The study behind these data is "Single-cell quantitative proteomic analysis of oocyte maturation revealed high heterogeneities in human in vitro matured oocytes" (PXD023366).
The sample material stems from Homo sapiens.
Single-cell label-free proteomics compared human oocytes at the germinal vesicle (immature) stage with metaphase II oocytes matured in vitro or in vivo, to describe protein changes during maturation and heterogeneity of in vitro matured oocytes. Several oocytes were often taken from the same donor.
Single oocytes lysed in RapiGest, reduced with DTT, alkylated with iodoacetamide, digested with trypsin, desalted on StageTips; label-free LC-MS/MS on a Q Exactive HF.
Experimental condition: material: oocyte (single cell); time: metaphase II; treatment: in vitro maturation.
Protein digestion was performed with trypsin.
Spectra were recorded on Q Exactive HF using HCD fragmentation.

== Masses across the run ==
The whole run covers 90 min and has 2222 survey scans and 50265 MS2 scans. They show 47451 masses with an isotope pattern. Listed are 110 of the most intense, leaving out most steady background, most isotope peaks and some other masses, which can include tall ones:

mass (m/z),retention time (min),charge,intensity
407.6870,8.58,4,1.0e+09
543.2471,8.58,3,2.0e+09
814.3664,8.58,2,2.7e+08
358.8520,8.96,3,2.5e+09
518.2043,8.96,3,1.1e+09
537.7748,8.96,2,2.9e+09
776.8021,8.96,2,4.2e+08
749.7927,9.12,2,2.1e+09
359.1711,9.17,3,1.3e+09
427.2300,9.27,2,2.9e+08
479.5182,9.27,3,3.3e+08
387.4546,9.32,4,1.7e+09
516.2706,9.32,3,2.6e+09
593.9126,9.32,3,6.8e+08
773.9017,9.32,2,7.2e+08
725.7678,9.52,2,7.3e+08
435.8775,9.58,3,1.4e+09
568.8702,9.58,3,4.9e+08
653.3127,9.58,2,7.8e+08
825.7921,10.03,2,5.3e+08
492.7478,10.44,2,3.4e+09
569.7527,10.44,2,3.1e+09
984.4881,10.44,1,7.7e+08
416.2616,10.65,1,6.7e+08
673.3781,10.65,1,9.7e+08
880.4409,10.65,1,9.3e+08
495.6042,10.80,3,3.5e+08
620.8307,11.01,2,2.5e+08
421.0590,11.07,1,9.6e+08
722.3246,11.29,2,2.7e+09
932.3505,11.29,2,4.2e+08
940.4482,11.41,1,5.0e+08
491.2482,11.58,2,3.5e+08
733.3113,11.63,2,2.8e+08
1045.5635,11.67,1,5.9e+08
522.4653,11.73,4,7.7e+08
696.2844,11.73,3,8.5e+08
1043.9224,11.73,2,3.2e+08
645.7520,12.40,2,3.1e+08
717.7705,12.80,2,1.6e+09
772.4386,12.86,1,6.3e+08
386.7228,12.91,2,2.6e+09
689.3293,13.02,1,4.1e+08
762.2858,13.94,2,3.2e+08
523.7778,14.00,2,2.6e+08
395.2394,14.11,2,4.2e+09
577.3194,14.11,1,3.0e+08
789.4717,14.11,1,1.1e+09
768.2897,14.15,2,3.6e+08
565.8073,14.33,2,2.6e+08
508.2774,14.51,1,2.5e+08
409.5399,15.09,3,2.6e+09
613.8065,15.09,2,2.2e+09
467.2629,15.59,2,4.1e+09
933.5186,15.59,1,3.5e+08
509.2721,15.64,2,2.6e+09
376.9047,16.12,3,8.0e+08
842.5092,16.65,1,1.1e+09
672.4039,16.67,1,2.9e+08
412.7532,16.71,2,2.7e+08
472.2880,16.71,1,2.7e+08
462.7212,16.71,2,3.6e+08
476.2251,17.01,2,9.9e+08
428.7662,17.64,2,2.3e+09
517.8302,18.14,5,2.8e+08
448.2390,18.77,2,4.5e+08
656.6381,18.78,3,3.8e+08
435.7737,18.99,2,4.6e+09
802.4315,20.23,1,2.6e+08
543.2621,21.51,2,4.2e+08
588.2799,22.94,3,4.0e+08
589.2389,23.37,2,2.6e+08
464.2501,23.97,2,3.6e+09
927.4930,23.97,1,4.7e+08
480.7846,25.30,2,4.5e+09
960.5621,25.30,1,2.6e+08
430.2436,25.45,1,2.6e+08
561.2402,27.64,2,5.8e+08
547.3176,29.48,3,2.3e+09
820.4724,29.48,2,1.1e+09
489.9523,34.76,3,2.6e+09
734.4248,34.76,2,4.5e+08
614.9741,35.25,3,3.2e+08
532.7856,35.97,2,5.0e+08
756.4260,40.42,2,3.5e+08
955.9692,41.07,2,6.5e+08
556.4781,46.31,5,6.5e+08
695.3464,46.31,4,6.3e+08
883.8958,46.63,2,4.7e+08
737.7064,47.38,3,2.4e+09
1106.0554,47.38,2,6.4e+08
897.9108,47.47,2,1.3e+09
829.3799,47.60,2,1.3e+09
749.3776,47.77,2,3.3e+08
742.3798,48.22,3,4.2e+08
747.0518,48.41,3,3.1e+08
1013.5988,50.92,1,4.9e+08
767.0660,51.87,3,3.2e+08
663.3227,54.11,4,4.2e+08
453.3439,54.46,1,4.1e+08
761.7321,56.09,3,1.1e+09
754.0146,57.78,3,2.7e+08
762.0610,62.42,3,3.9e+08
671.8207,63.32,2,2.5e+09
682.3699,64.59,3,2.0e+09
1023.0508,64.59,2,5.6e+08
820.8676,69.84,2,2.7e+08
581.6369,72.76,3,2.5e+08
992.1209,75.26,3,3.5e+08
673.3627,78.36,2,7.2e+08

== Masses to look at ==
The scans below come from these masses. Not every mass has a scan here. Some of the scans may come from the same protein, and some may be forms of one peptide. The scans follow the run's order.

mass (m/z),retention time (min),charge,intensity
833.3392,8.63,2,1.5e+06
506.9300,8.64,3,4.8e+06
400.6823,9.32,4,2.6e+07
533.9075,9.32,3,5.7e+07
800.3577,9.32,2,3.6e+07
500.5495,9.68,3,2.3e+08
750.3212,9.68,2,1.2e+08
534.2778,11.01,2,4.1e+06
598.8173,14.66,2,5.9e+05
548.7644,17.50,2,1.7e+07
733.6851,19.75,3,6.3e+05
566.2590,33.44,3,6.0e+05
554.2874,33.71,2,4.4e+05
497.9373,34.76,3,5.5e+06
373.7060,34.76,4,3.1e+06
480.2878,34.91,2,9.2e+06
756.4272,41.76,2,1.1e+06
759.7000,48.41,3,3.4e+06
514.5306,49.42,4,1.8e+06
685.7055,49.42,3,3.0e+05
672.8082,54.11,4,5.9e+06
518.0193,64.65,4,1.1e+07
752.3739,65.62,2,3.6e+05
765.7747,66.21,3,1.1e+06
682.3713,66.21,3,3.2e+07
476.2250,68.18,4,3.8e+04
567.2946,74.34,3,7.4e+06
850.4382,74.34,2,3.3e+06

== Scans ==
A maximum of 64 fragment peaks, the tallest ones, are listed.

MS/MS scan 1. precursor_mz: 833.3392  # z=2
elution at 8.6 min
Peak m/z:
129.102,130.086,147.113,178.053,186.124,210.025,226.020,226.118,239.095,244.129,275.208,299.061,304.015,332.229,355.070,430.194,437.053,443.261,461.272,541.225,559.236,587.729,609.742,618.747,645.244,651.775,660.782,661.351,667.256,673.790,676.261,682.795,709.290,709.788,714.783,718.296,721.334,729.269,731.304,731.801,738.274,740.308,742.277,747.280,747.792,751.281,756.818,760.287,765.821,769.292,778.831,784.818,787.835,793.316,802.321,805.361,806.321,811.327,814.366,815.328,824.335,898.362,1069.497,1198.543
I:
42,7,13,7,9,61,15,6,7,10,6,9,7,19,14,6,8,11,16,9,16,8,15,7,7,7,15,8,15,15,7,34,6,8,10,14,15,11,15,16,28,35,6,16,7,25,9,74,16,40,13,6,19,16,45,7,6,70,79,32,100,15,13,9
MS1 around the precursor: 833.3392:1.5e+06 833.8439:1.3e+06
Best hit: no peptide assigned

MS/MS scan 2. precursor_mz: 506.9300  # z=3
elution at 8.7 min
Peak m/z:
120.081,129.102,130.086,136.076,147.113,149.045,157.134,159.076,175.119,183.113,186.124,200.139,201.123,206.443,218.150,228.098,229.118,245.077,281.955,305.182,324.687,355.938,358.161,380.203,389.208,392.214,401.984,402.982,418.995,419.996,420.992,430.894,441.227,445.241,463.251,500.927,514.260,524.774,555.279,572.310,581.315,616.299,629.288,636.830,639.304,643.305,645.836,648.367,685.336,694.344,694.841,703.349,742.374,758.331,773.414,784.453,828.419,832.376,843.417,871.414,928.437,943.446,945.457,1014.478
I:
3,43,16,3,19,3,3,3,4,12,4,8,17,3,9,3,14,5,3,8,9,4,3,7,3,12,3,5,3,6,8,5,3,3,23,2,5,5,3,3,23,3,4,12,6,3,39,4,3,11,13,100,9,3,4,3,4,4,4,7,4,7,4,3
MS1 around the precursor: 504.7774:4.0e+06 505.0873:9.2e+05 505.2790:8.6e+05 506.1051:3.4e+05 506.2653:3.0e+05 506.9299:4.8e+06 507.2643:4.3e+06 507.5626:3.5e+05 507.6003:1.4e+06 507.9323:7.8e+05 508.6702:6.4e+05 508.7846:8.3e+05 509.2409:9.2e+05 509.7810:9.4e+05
Best hit: LDELRDEGKASSAK (0.99)
Source protein: Albumin (ALB, P02768)
Interpreted peaks:
129.102  y1-H2O
130.086  y1-NH3
147.113  y1
159.076  internal AS
186.124  internal GK
200.139  y2-H2O
201.123  a2
218.150  y2
229.118  b2
245.077  internal DE
305.182  y3
324.687  y7++
358.161  b3
380.203  y8-H2O++
389.208  y8++
392.214  y4
430.894  y12+++
445.241  y5-H2O
463.251  y5
500.927  prec-H2O+++
514.260  internal DELR
524.774  y10++
555.279  b10-H2O++
572.310  y11-H2O++
581.315  y11++
636.830  y12-H2O++
645.836  y12++
648.367  y7
694.344  y13-H2O++
694.841  y13-NH3++
703.349  y13++
742.374  b6
843.417  a7
871.414  b7
928.437  b8

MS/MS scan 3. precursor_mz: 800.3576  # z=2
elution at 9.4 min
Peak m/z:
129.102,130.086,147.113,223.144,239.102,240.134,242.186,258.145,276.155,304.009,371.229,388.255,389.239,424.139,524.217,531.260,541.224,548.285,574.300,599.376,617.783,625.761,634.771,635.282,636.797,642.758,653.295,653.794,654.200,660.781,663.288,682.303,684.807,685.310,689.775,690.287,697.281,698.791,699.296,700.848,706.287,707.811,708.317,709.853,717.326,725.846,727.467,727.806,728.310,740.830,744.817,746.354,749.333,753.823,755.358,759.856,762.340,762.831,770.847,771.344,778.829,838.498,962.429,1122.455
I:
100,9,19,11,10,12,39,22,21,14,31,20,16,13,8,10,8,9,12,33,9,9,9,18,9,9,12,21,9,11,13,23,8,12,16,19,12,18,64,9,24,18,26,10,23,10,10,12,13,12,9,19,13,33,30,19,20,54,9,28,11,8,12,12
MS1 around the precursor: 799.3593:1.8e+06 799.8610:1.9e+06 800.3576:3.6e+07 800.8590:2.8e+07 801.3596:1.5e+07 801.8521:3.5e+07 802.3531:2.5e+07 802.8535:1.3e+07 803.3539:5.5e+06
Best hit: LKEC[Carbamidomethyl]C[Carbamidomethyl]EKPLLEK + an iron(III) ion in place of three protons (+52.911 Da) (site open) (0.90)
Source protein: Albumin (ALB, P02768)
Interpreted peaks:
129.102  y1-H2O
130.086  y1-NH3
147.113  y1
242.186  b2
258.145  y2-H2O
276.155  y2
371.229  y3-H2O
389.239  y3
424.139  b3
599.376  y5
727.467  y6
838.498  y7-H2O

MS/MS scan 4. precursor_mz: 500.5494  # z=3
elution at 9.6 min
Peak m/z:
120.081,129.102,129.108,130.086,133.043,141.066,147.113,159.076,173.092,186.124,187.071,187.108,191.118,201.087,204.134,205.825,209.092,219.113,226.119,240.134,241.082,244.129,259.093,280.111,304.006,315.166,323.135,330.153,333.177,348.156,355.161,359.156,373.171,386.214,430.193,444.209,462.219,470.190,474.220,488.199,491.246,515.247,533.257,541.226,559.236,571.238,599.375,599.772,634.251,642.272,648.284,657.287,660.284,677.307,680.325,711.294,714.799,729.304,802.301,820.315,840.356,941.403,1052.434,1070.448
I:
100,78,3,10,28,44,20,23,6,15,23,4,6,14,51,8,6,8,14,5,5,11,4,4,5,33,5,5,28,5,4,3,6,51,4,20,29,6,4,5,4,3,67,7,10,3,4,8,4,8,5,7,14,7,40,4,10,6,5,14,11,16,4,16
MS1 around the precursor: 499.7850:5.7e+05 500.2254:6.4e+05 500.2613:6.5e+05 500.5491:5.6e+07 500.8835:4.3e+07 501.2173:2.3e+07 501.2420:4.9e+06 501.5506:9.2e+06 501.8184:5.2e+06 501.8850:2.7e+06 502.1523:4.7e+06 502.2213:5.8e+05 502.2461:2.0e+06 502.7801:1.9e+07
Best hit: ADDKETC[Carbamidomethyl]FAEEGK (0.99)
Source protein: Albumin (ALB, P02768)
Interpreted peaks:
120.081  imm F
129.102  y1-H2O
130.086  y1-NH3
133.043  imm C(cam)
147.113  y1
159.076  a2
173.092  internal AE-CO
186.124  y2-H2O
187.071  b2
187.108  y2-NH3
191.118  internal FA-CO
201.087  internal AE
204.134  y2
219.113  internal FA
241.082  internal EE-H2O
244.129  internal DK
259.093  internal EE
315.166  y3-H2O
333.177  y3
348.156  internal FAE
355.161  internal DKE-H2O
359.156  internal DDK
373.171  internal DKE
430.193  b4
444.209  y4-H2O
462.219  y4
474.220  internal DKET
488.199  internal DDKE
515.247  y5-H2O
533.257  y5
541.226  b5-H2O
559.236  b5
599.772  y10++
642.272  b6-H2O
648.284  y11-H2O++
657.287  y11++
660.284  b6
680.325  y6
714.799  y12++
802.301  b7-H2O
820.315  b7
840.356  y7
941.403  y8
1052.434  y9-H2O
1070.448  y9

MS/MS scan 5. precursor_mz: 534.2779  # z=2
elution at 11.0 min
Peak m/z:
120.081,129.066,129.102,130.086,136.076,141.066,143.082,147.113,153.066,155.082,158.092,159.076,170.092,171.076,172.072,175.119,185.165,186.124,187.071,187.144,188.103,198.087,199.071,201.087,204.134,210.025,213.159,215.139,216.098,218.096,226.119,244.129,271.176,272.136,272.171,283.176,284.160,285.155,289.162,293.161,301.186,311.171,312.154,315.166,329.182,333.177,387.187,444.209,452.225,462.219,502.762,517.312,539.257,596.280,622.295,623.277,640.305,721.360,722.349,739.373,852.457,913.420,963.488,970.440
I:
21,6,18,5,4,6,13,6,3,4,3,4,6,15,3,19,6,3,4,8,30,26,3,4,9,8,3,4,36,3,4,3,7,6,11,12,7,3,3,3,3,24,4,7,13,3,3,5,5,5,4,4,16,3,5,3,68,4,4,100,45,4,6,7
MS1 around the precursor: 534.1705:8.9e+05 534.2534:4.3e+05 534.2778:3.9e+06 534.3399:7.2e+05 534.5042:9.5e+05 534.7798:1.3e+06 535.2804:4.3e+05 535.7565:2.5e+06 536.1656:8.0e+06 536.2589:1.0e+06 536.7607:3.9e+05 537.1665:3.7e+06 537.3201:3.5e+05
Best hit: NTIVTSYNR (0.99)
Source protein: Aconitate hydratase, mitochondrial (ACO2, Q99798)
Interpreted peaks:
136.076  imm Y
158.092  y1-NH3
175.119  y1
185.165  internal IV-CO
187.144  internal TI-CO
188.103  a2
198.087  b2-H2O
199.071  b2-NH3
213.159  internal IV
215.139  internal TI
216.098  b2
272.136  y2-NH3
289.162  y2
301.186  a3
311.171  b3-H2O
312.154  b3-NH3
329.182  b3
452.225  y3
539.257  y4
622.295  y5-H2O
623.277  y5-NH3
640.305  y5
721.360  y6-H2O
722.349  y6-NH3
739.373  y6
852.457  y7

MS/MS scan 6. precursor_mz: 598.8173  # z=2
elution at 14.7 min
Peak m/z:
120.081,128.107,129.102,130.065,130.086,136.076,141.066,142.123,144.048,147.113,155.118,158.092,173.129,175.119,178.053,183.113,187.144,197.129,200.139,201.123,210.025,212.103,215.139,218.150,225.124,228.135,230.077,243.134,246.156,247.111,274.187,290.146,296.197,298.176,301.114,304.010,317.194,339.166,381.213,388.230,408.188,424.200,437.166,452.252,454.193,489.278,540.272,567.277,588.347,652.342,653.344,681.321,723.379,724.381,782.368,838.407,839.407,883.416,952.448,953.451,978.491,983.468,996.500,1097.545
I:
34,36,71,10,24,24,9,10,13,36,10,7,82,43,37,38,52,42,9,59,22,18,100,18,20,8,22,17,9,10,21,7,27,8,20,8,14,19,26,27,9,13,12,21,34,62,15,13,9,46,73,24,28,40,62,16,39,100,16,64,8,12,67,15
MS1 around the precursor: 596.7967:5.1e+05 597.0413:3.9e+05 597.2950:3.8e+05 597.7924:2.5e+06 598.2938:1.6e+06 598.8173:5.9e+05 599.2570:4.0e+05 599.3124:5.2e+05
Best hit: VTLTTNDAYAK (0.90)
Source protein: Glycogenin-1 (GYG1, P46976)
Interpreted peaks:
129.102  y1-H2O
130.086  y1-NH3
136.076  imm Y
147.113  y1
173.129  a2
183.113  b2-H2O
200.139  y2-H2O
201.123  b2
218.150  y2
296.197  b3-H2O
301.114  internal NDA
381.213  y3
452.252  y4
540.272  y10-H2O++
567.277  y5
681.321  y6
782.368  y7
883.416  y8
978.491  y9-H2O
996.500  y9
1097.545  y10

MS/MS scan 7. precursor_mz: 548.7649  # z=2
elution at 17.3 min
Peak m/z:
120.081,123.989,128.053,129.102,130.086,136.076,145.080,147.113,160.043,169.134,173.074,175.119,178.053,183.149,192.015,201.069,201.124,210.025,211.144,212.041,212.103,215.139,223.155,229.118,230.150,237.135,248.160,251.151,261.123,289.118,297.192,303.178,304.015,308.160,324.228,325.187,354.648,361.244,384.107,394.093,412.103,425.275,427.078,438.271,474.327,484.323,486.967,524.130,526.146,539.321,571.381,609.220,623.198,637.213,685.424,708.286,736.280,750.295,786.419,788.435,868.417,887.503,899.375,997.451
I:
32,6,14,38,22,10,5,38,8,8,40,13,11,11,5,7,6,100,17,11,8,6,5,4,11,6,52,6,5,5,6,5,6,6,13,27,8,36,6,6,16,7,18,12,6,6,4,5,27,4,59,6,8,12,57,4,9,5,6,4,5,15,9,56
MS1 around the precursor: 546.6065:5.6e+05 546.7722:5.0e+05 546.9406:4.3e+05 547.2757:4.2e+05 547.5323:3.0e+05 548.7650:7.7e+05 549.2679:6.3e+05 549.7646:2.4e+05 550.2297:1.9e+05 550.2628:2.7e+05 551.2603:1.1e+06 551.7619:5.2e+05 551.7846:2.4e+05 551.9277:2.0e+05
Best hit: no confident match

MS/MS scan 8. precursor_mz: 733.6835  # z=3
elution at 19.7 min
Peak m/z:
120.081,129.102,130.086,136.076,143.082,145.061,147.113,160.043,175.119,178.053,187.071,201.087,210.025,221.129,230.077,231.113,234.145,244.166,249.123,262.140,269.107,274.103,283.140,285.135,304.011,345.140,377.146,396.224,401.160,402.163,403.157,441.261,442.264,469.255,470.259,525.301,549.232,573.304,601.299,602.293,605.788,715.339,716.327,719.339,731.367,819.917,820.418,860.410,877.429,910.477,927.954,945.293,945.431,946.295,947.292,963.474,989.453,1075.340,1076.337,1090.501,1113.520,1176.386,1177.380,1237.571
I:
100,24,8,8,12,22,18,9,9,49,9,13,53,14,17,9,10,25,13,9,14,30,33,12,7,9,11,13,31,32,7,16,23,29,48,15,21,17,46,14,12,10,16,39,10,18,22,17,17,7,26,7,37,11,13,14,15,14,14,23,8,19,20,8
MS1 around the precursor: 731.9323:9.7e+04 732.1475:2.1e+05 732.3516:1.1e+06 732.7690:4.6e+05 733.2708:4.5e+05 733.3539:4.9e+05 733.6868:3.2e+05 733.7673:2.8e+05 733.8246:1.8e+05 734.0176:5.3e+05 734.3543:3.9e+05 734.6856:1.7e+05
Best hit: SGEATDGARPQALPEPMQESK (0.90)
Source protein: Chromogranin-A (CHGA, P10645)
Interpreted peaks:
129.102  y1-H2O
130.086  y1-NH3
145.061  b2
147.113  y1
234.145  y2
274.103  b3
345.140  b4
719.339  y6
819.917  y15++
820.418  y15++ isotope
877.429  y16++
927.954  y17++
945.431  y8
963.474  y18++
1237.571  b13-NH3
Probably co-isolated: NDFTEEEEAQVR/2 at m/z 733.83, with y1 175.119, b2 230.077, b3 377.146, y6 731.367, y7 860.410, y8 989.453, y9 1090.501

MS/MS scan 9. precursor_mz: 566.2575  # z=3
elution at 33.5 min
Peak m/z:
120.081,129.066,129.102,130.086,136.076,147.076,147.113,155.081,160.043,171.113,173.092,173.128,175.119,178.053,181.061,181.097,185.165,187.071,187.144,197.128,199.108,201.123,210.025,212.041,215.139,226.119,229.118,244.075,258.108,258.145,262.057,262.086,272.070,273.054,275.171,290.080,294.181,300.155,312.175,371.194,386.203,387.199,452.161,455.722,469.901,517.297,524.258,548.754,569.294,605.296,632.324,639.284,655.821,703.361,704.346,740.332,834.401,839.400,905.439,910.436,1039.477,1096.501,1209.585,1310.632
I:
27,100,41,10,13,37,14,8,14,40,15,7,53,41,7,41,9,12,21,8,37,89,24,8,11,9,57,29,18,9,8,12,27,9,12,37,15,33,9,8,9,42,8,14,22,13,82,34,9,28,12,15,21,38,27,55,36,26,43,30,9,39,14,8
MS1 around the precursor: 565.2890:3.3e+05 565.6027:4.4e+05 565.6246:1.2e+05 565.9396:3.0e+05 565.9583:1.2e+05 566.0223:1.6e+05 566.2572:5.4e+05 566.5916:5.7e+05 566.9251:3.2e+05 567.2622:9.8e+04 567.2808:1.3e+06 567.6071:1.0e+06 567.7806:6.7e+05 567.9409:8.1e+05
Best hit: EC[Carbamidomethyl]PTLGEAVTDHPDR (0.99)
Source protein: T-cell leukemia/lymphoma protein 1A (TCL1A, P56279)
Interpreted peaks:
175.119  y1
258.108  internal GEA
262.086  a2
272.070  b2-H2O
290.080  b2
300.155  internal LGE
371.194  internal LGEA
387.199  y3
455.722  y8++
469.901  y13+++
524.258  y4
548.754  y10++
569.294  internal PTLGEA
605.296  y11++
639.284  y5
655.821  y12++
704.346  y13++
740.332  y6
839.400  y7
910.436  y8
1039.477  y9
1096.501  y10
1209.585  y11
1310.632  y12

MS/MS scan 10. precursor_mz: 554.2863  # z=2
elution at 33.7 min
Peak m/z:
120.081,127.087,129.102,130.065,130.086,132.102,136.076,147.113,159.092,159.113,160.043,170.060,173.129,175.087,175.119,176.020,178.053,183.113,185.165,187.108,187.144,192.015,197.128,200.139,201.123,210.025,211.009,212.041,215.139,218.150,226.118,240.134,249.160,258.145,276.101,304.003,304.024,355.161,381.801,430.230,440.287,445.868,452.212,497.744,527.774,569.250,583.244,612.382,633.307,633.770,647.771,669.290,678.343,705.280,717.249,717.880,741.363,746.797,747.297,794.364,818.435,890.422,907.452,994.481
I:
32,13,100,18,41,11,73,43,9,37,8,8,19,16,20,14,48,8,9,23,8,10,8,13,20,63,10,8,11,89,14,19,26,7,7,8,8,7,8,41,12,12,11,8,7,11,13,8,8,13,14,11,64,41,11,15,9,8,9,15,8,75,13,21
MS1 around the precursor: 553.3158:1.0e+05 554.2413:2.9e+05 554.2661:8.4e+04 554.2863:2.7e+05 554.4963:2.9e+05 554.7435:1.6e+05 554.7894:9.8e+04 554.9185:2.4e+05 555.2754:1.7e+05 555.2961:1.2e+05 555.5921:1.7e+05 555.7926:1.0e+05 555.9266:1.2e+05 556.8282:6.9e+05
Best hit: KEDLEFQAK (0.40) or LSDGFVAAEAK (0.05)
Different peptides fit this precursor.
Source protein: DNA repair protein complementing XP-C cells (XPC, Q01831), if the peptide is right
Interpreted peaks, taking the likeliest candidate:
120.081  imm F
129.102  y1-H2O
130.086  y1-NH3
147.113  y1
200.139  y2-H2O
201.123  y2-NH3
218.150  y2
240.134  b2-H2O
258.145  b2
355.161  b3-H2O
890.422  b7

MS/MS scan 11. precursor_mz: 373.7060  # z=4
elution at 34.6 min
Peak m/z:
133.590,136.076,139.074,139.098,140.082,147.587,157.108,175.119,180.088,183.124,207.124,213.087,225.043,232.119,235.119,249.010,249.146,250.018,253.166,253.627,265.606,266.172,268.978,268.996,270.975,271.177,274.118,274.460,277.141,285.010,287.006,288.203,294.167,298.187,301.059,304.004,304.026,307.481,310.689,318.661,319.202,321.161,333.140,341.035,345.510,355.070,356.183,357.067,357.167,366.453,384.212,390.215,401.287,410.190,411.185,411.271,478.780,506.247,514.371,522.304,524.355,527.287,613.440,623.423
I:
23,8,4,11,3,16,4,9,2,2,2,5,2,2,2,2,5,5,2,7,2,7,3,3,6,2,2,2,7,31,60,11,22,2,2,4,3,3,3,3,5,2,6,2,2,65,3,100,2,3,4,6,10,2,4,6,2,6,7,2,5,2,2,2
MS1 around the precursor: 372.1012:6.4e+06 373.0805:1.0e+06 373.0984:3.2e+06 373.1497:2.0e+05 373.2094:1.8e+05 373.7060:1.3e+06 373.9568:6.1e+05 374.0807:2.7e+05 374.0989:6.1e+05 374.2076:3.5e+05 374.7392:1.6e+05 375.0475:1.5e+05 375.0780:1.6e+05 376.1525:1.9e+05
Best hit: RHPDYSVVLLLR with an aluminium ion in place of three protons (+23.958 Da) (unlocalised) (0.90)
Source protein: Albumin (ALB, P02768)
Interpreted peaks:
136.076  imm Y
139.074  b2-NH3++
147.587  b2++
157.108  y1-H2O
175.119  y1
265.606  b4++
266.172  a2
271.177  y2-NH3
277.141  b2-NH3
288.203  y2
294.167  b2
401.287  y3
514.371  y4
613.440  y5

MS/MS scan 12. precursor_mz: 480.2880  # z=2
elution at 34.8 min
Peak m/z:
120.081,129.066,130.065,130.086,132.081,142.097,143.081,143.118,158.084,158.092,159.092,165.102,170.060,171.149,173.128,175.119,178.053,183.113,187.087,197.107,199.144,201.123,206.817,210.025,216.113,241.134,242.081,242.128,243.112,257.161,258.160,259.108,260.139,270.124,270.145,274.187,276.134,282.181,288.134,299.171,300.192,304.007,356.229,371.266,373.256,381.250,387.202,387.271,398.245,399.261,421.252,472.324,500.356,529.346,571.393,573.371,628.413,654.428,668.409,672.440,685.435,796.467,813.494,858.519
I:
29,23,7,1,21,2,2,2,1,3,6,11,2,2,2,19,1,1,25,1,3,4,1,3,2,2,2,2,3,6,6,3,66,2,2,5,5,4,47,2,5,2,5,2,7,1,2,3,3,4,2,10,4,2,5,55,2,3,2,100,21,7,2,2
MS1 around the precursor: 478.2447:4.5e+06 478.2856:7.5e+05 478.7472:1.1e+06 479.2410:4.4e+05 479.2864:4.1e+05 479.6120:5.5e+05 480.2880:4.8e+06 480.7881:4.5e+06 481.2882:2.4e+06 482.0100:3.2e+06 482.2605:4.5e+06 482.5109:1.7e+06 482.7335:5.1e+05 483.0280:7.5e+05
Best hit: TWVTVVVR (0.99)
Source protein: T-cell leukemia/lymphoma protein 1B (TCL1B, O95988)
Interpreted peaks:
158.092  y1-NH3
159.092  imm W
171.149  internal VV-CO
173.128  internal VT-CO
175.119  y1
183.113  internal VT-H2O
199.144  internal VV
201.123  internal VT
257.161  y2-NH3
260.139  a2
270.124  b2-H2O
274.187  y2
282.181  internal VTV-H2O
288.134  b2
300.192  internal VTV
356.229  y3-NH3
373.256  y3
387.202  b3
399.261  internal VTVV
421.252  y7-NH3++
472.324  y4
573.371  y5
654.428  y6-H2O
672.440  y6
858.519  y7
Probably co-isolated: FQNALLVR/2 at m/z 480.79, with b2 276.134, y3 387.271, y4 500.356, y5 571.393, y6 685.435, y7 813.494

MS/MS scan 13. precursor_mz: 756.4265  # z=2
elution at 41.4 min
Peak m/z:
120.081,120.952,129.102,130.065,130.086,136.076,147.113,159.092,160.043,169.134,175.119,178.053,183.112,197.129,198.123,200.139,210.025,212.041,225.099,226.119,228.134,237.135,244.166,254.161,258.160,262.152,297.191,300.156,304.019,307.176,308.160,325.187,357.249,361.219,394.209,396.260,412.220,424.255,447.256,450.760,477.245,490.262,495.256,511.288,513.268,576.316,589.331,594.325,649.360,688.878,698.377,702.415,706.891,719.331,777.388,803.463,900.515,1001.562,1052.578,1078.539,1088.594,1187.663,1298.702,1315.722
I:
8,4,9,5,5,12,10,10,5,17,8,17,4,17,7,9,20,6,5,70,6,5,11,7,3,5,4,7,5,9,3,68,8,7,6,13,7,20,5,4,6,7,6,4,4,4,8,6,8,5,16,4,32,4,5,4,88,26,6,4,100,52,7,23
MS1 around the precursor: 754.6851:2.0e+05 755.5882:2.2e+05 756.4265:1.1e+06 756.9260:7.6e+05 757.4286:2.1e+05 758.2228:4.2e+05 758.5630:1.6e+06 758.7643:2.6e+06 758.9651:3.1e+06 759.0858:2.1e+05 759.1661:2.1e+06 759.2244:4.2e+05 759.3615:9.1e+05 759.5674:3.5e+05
Best hit: VPQVSTPTLVEVSR (0.99)
Source protein: Albumin (ALB, P02768)
Interpreted peaks:
169.134  a2
175.119  y1
197.129  b2
198.123  internal PQ-CO
200.139  internal QV-CO
226.119  internal PQ
228.134  internal QV
262.152  y2
297.191  a3
300.156  internal TPT
307.176  b3-H2O
308.160  b3-NH3
325.187  b3
361.219  y3
396.260  a4
412.220  internal PQVS
424.255  b4
450.760  y8++
490.262  y4
511.288  b5
513.268  internal PQVST
589.331  y5
649.360  y12-H2O++
698.377  y13-NH3++
702.415  y6
706.891  y13++
803.463  y7
900.515  y8
1001.562  y9
1088.594  y10
1187.663  y11
1298.702  y12-NH3
1315.722  y12

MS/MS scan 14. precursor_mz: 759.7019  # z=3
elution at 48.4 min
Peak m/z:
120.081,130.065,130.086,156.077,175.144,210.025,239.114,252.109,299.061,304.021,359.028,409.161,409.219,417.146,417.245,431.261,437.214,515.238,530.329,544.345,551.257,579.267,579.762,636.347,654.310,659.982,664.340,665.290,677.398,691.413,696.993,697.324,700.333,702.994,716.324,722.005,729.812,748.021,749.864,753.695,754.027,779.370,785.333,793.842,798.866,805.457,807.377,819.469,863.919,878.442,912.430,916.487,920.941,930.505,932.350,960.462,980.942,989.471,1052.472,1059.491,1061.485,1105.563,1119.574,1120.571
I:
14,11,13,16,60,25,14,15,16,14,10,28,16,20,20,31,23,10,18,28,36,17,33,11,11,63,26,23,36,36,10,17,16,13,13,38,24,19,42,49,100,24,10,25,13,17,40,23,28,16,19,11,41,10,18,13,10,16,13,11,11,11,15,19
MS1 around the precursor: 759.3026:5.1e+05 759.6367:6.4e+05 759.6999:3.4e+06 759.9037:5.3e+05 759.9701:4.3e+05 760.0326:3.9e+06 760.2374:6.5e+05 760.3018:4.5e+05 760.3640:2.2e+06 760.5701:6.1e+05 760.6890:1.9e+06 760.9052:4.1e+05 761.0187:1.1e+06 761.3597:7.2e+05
Best hit: LGEHNIKVLEGNEQFINAAK plus an iron(III) ion in place of three protons (+52.911 Da), site not determined (0.35)
Source protein: Trypsin-3 (PRSS3, P35030), if the peptide is right
Interpreted peaks:
120.081  imm F
130.086  y1-NH3
409.219  a4
437.214  b4
551.257  b5
636.347  a6
659.982  y17+++
664.340  b6
702.994  y18+++
722.005  y19+++
753.695  prec-H2O+++
754.027  prec-NH3+++
807.377  y14++
863.919  y15++
912.430  y16-NH3++
920.941  y16++
989.471  y17++

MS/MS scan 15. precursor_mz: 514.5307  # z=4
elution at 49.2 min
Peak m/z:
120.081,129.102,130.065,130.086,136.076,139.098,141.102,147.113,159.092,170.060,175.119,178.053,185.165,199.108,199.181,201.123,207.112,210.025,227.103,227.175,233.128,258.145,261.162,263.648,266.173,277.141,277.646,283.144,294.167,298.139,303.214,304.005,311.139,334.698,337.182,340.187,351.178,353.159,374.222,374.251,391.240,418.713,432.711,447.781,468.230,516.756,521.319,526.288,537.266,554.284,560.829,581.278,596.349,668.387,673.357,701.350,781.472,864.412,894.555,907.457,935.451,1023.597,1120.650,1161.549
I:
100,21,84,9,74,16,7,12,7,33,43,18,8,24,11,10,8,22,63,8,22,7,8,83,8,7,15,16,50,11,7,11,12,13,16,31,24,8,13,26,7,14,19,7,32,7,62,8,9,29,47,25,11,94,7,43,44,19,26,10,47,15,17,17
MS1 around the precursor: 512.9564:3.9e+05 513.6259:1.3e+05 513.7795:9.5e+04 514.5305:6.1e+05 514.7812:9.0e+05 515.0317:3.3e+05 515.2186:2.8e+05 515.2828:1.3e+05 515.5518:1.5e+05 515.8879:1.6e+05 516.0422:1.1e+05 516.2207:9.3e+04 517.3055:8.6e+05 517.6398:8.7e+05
Best hit: RHPYFYAPELLFFAKR (0.99)
Source protein: Albumin (ALB, P02768)
Interpreted peaks:
120.081  imm F
136.076  imm Y
175.119  y1
199.108  internal PE-CO
199.181  internal LL-CO
227.103  internal PE
227.175  internal LL
261.162  y4++
266.173  a2
277.141  b2-NH3
277.646  b4++
283.144  internal YF-CO
294.167  b2
298.139  internal APE
303.214  y2
311.139  internal YF
334.698  y5++
340.187  internal PEL
351.178  b5++
374.222  y9+++
374.251  y3
391.240  y6++
432.711  b6++
447.781  y7++
468.230  b7++
516.756  b8++
521.319  y4
526.288  a4
554.284  b4
560.829  y9++
581.278  b9++
596.349  y10++
668.387  y5
673.357  a5
701.350  b5
781.472  y6
864.412  b6
894.555  y7
907.457  a7
935.451  b7
1023.597  y8
1120.650  y9
1161.549  b9

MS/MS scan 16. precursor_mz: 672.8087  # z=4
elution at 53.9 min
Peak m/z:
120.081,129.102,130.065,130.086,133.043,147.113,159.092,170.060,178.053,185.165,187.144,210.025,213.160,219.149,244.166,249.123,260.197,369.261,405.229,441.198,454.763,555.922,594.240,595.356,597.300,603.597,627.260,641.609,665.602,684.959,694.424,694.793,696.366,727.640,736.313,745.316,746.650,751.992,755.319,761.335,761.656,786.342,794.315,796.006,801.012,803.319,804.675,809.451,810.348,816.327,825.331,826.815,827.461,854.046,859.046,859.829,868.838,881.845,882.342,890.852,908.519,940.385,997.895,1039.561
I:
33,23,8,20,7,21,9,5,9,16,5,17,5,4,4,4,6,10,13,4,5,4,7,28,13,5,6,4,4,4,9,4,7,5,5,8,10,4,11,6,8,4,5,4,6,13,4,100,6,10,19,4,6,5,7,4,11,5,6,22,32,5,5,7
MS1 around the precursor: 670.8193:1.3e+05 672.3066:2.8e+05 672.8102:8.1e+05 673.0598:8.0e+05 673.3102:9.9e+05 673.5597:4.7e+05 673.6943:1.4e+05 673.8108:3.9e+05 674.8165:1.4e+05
Best hit: unassigned

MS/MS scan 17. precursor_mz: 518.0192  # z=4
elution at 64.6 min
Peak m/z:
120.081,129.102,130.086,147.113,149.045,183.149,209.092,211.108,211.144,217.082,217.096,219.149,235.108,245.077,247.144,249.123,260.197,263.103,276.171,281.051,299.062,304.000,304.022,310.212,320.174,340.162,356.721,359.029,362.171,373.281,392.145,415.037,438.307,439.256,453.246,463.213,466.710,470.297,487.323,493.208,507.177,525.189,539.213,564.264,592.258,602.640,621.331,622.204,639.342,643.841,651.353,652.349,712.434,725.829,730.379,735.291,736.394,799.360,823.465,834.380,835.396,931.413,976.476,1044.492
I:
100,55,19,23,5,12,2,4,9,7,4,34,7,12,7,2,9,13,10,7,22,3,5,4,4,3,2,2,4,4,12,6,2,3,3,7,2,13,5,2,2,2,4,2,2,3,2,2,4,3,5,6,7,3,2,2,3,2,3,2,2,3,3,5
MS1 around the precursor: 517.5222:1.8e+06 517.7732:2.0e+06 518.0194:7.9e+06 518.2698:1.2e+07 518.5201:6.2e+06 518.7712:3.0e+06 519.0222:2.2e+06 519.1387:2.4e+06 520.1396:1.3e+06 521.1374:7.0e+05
Best hit: VFDEFKPLVEEPQNLIK + an aluminium ion in place of three protons (+23.958 Da) (site open) (0.90)
Source protein: Albumin (ALB, P02768)
Interpreted peaks:
120.081  imm F
129.102  y1-H2O
130.086  y1-NH3
147.113  y1
183.149  internal PL-CO
211.144  internal PL
217.082  internal DE-CO
219.149  a2
235.108  internal FD-CO
245.077  internal DE
247.144  b2
260.197  y2
263.103  internal FD
276.171  internal FK
310.212  internal PLV
340.162  internal PQN
356.721  y6++
362.171  b3
373.281  y3
392.145  internal FDE
438.307  internal KPLV
439.256  internal PLVE
453.246  internal PQNL
470.297  y4-NH3
487.323  y4
539.213  internal FDEF
592.258  internal PLVEE[Cation:Al]
652.349  y11++
712.434  y6
976.476  y8-H2O

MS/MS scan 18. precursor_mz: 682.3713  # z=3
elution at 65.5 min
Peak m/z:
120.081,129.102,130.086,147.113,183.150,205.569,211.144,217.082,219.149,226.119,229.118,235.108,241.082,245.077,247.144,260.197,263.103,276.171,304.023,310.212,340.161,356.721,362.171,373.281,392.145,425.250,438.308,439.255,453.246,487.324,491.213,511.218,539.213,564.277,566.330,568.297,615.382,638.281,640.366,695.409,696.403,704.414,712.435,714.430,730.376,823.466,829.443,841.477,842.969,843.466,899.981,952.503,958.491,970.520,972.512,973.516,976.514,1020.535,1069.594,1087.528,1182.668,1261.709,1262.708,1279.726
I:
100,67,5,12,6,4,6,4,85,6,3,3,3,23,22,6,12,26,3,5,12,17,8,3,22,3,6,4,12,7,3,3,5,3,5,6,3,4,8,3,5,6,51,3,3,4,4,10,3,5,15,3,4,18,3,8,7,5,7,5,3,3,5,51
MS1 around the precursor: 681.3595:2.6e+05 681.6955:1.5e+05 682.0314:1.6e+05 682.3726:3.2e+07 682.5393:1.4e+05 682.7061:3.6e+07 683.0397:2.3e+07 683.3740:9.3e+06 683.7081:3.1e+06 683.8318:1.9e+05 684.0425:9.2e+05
Compared with scan 17, the neutral mass is about 23.96 Da lighter. The peaks in common include that scan's b2, b3, y1, y2, y3, y4, y6 and y6++. Moved by the same mass, divided by the ion's charge: that scan's y11++ to 640.366.
Best hit: VFDEFKPLVEEPQNLIK (0.99)
Source protein: Albumin (ALB, P02768)
Interpreted peaks:
120.081  imm F
129.102  y1-H2O
130.086  y1-NH3
147.113  y1
183.150  internal PL-CO
211.144  internal PL
217.082  internal DE-CO
219.149  a2
226.119  internal PQ
229.118  internal VE
235.108  internal FD-CO
245.077  internal DE
247.144  b2
260.197  y2
263.103  internal FD
276.171  internal FK
310.212  internal PLV
340.161  internal PQN
356.721  y6++
362.171  b3
373.281  y3
392.145  internal FDE
438.308  internal KPLV
439.255  internal PLVE
453.246  internal PQNL
487.324  y4
491.213  b4
539.213  internal FDEF
566.330  internal PQNLI
568.297  internal PLVEE
615.382  y5
638.281  b5
640.366  y11++
695.409  y6-NH3
704.414  y12++
712.435  y6
823.466  y7-H2O
841.477  y7
899.981  y15++
952.503  y8-H2O
970.520  y8
973.516  y16++
976.514  b8
1069.594  y9
1182.668  y10
1261.709  y11-H2O
1262.708  y11-NH3
1279.726  y11

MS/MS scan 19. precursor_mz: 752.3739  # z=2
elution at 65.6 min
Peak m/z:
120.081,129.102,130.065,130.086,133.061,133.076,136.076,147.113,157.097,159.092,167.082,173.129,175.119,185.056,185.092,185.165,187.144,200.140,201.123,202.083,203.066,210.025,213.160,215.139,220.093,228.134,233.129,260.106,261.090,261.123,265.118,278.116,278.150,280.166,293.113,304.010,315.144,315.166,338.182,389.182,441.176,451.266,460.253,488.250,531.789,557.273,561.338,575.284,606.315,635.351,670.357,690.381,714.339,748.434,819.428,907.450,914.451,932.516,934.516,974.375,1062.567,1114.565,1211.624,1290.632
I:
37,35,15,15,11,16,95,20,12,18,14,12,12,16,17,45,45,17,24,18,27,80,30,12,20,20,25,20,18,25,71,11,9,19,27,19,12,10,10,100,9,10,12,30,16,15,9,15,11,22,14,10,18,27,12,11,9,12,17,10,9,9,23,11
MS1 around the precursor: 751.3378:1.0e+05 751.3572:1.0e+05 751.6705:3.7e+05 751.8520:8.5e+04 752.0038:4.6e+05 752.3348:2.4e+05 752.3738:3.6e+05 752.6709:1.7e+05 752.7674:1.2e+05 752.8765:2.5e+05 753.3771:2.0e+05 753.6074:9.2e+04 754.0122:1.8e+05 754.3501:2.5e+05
Best hit: YEPSITVHLWQM (0.75)
Source protein: T-cell leukemia/lymphoma protein 1B (TCL1B, O95988), if the peptide is right
Interpreted peaks:
136.076  imm Y
159.092  imm W
260.106  y2-H2O
261.090  y2-NH3
265.118  a2
278.116  y2
293.113  b2
338.182  internal TVH
451.266  internal ITVH
606.315  y10++
635.351  internal PSITVH
714.339  y5
914.451  y7
1114.565  y9
1211.624  y10

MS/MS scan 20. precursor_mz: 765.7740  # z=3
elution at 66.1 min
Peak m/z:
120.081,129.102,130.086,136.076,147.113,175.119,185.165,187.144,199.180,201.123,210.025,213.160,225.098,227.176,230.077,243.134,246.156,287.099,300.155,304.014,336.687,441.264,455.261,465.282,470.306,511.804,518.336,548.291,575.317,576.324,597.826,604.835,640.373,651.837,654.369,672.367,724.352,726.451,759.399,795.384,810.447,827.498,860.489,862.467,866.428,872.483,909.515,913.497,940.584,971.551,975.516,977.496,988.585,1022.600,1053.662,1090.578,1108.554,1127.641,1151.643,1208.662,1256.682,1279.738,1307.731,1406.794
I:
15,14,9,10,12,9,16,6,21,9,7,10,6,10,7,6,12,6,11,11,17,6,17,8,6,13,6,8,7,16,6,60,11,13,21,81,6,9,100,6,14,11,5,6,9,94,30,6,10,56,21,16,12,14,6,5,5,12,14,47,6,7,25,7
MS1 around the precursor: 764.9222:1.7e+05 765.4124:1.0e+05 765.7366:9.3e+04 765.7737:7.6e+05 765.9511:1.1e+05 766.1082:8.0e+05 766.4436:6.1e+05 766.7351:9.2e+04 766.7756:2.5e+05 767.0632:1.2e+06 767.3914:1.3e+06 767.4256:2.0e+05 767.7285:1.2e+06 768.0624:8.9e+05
Best hit: VPQVSTPTLVEVSRNLGKVGSK (0.60)
Source protein: Albumin (ALB, P02768), if the peptide is right
Interpreted peaks:
129.102  y1-H2O
130.086  y1-NH3
147.113  y1
518.336  y5
810.447  b8
940.584  y9-H2O
1022.600  b10
1151.643  b11

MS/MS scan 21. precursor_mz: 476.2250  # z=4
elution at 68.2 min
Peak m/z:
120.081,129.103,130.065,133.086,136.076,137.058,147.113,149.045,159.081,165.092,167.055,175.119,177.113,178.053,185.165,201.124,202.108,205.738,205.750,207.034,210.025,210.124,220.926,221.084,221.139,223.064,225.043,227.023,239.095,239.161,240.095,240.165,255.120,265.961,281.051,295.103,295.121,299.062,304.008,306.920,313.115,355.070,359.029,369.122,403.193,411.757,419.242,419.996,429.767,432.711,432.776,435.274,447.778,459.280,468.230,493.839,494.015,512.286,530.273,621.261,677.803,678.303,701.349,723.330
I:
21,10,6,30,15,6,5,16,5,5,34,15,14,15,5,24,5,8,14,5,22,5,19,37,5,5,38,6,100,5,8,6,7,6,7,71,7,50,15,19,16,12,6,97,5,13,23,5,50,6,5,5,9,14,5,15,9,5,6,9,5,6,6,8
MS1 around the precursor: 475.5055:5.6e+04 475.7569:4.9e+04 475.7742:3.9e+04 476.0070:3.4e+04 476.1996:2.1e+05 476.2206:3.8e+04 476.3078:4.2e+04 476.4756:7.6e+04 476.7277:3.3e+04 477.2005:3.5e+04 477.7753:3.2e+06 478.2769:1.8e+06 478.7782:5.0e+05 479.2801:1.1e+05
Best hit: unknown

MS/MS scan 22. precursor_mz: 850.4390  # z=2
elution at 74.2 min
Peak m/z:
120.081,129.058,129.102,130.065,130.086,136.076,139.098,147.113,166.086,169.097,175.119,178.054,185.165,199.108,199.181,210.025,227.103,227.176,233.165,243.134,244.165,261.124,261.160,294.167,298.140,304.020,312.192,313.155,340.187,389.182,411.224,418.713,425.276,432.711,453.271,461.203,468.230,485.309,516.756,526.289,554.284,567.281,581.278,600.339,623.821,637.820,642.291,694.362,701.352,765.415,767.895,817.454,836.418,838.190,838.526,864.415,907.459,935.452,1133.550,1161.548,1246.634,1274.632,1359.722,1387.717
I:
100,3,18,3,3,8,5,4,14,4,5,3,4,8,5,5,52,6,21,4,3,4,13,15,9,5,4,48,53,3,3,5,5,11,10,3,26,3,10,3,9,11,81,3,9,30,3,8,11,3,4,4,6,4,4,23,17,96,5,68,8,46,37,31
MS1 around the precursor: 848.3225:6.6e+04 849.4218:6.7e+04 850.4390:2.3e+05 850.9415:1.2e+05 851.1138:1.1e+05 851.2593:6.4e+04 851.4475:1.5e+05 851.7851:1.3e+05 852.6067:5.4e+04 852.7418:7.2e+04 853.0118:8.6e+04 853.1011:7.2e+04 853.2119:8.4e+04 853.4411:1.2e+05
Relative to scan 15, this peptide measures about 355.23 Da lighter. The peaks in common include scan 15's b5, b6, b6++, b7, b7++, b8++, b9 and b9++. Moved by the same mass: that scan's y4 to 166.086 (y1 here), y5 to 313.155 (y2 here), y9 to 765.415 (y6 here).
Best hit: RHPYFYAPELLFF (0.99)
Source protein: Albumin (ALB, P02768)
Interpreted peaks:
120.081  imm F
136.076  imm Y
166.086  y1
169.097  internal AP
199.108  internal PE-CO
199.181  internal LL-CO
227.103  internal PE
227.176  internal LL
233.165  internal LF-CO
243.134  internal EL
261.124  internal PY
261.160  internal LF
294.167  b2
298.140  internal APE
313.155  y2
340.187  internal PEL
411.224  internal APEL
432.711  b6++
453.271  internal PELL
461.203  internal YAPE
468.230  b7++
516.756  b8++
526.289  a4
554.284  b4
581.278  b9++
600.339  internal PELLF
637.820  b10++
642.291  internal PYFYA
694.362  b11++
701.352  b5
765.415  y6
767.895  b12++
836.418  a6
864.415  b6
907.459  a7
935.452  b7
1133.550  a9
1161.548  b9
1246.634  a10
1274.632  b10
1359.722  a11
1387.717  b11

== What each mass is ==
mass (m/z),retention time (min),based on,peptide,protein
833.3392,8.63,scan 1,unassigned,-
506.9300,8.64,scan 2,LDELRDEGKASSAK,ALB
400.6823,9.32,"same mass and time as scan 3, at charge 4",LKEC[Carbamidomethyl]C[Carbamidomethyl]EKPLLEK with an iron(III) ion in place of three protons (+52.911 Da) (unlocalised),ALB
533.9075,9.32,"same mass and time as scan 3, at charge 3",LKEC[Carbamidomethyl]C[Carbamidomethyl]EKPLLEK with an iron(III) ion in place of three protons (+52.911 Da); the site is not settled,ALB
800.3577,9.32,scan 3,"LKEC[Carbamidomethyl]C[Carbamidomethyl]EKPLLEK and an iron(III) ion in place of three protons (+52.911 Da), position not fixed by the fragments",ALB
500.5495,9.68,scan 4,ADDKETC[Carbamidomethyl]FAEEGK,ALB
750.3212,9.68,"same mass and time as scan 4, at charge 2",ADDKETC[Carbamidomethyl]FAEEGK,ALB
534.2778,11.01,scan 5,NTIVTSYNR,ACO2
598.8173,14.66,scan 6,VTLTTNDAYAK,GYG1
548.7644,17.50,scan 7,unassigned,-
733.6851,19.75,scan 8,SGEATDGARPQALPEPMQESK,CHGA
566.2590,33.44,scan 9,EC[Carbamidomethyl]PTLGEAVTDHPDR,TCL1A
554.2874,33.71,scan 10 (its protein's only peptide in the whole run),KEDLEFQAK (only a guess),"XPC, if the peptide is right (rests on one peptide)"
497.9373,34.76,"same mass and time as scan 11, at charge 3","RHPDYSVVLLLR, carrying an aluminium ion in place of three protons (+23.958 Da) at an undetermined site",ALB
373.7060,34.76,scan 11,RHPDYSVVLLLR + an aluminium ion in place of three protons (+23.958 Da) (site open),ALB
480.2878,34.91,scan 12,TWVTVVVR,TCL1B
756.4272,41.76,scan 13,VPQVSTPTLVEVSR,ALB
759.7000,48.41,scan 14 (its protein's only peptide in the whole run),"LGEHNIKVLEGNEQFINAAK and an iron(III) ion in place of three protons (+52.911 Da), position not fixed by the fragments (only a guess)","PRSS3, if the peptide is right (rests on one peptide)"
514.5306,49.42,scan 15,RHPYFYAPELLFFAKR,ALB
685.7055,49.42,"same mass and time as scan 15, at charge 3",RHPYFYAPELLFFAKR,ALB
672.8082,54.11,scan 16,unassigned,-
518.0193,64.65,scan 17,VFDEFKPLVEEPQNLIK + an aluminium ion in place of three protons (+23.958 Da) (site open),ALB
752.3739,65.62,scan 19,YEPSITVHLWQM (uncertain),"TCL1B, if the peptide is right"
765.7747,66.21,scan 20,VPQVSTPTLVEVSRNLGKVGSK (uncertain),"ALB, if the peptide is right"
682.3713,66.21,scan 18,VFDEFKPLVEEPQNLIK,ALB
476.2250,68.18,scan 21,unassigned,-
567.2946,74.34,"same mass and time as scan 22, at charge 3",RHPYFYAPELLFF,ALB
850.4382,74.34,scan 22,RHPYFYAPELLFF,ALB

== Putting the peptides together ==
- Scans 2, 3, 4, 11, 13, 15, 17, 18 and 22: 8 peptides of Albumin (ALB, P02768). These scans cover residues 169-184, 206-219, 299-310, 361-372, 397-413, 439-452 and 585-597 of its 609 residues. Scan 20 may belong here too.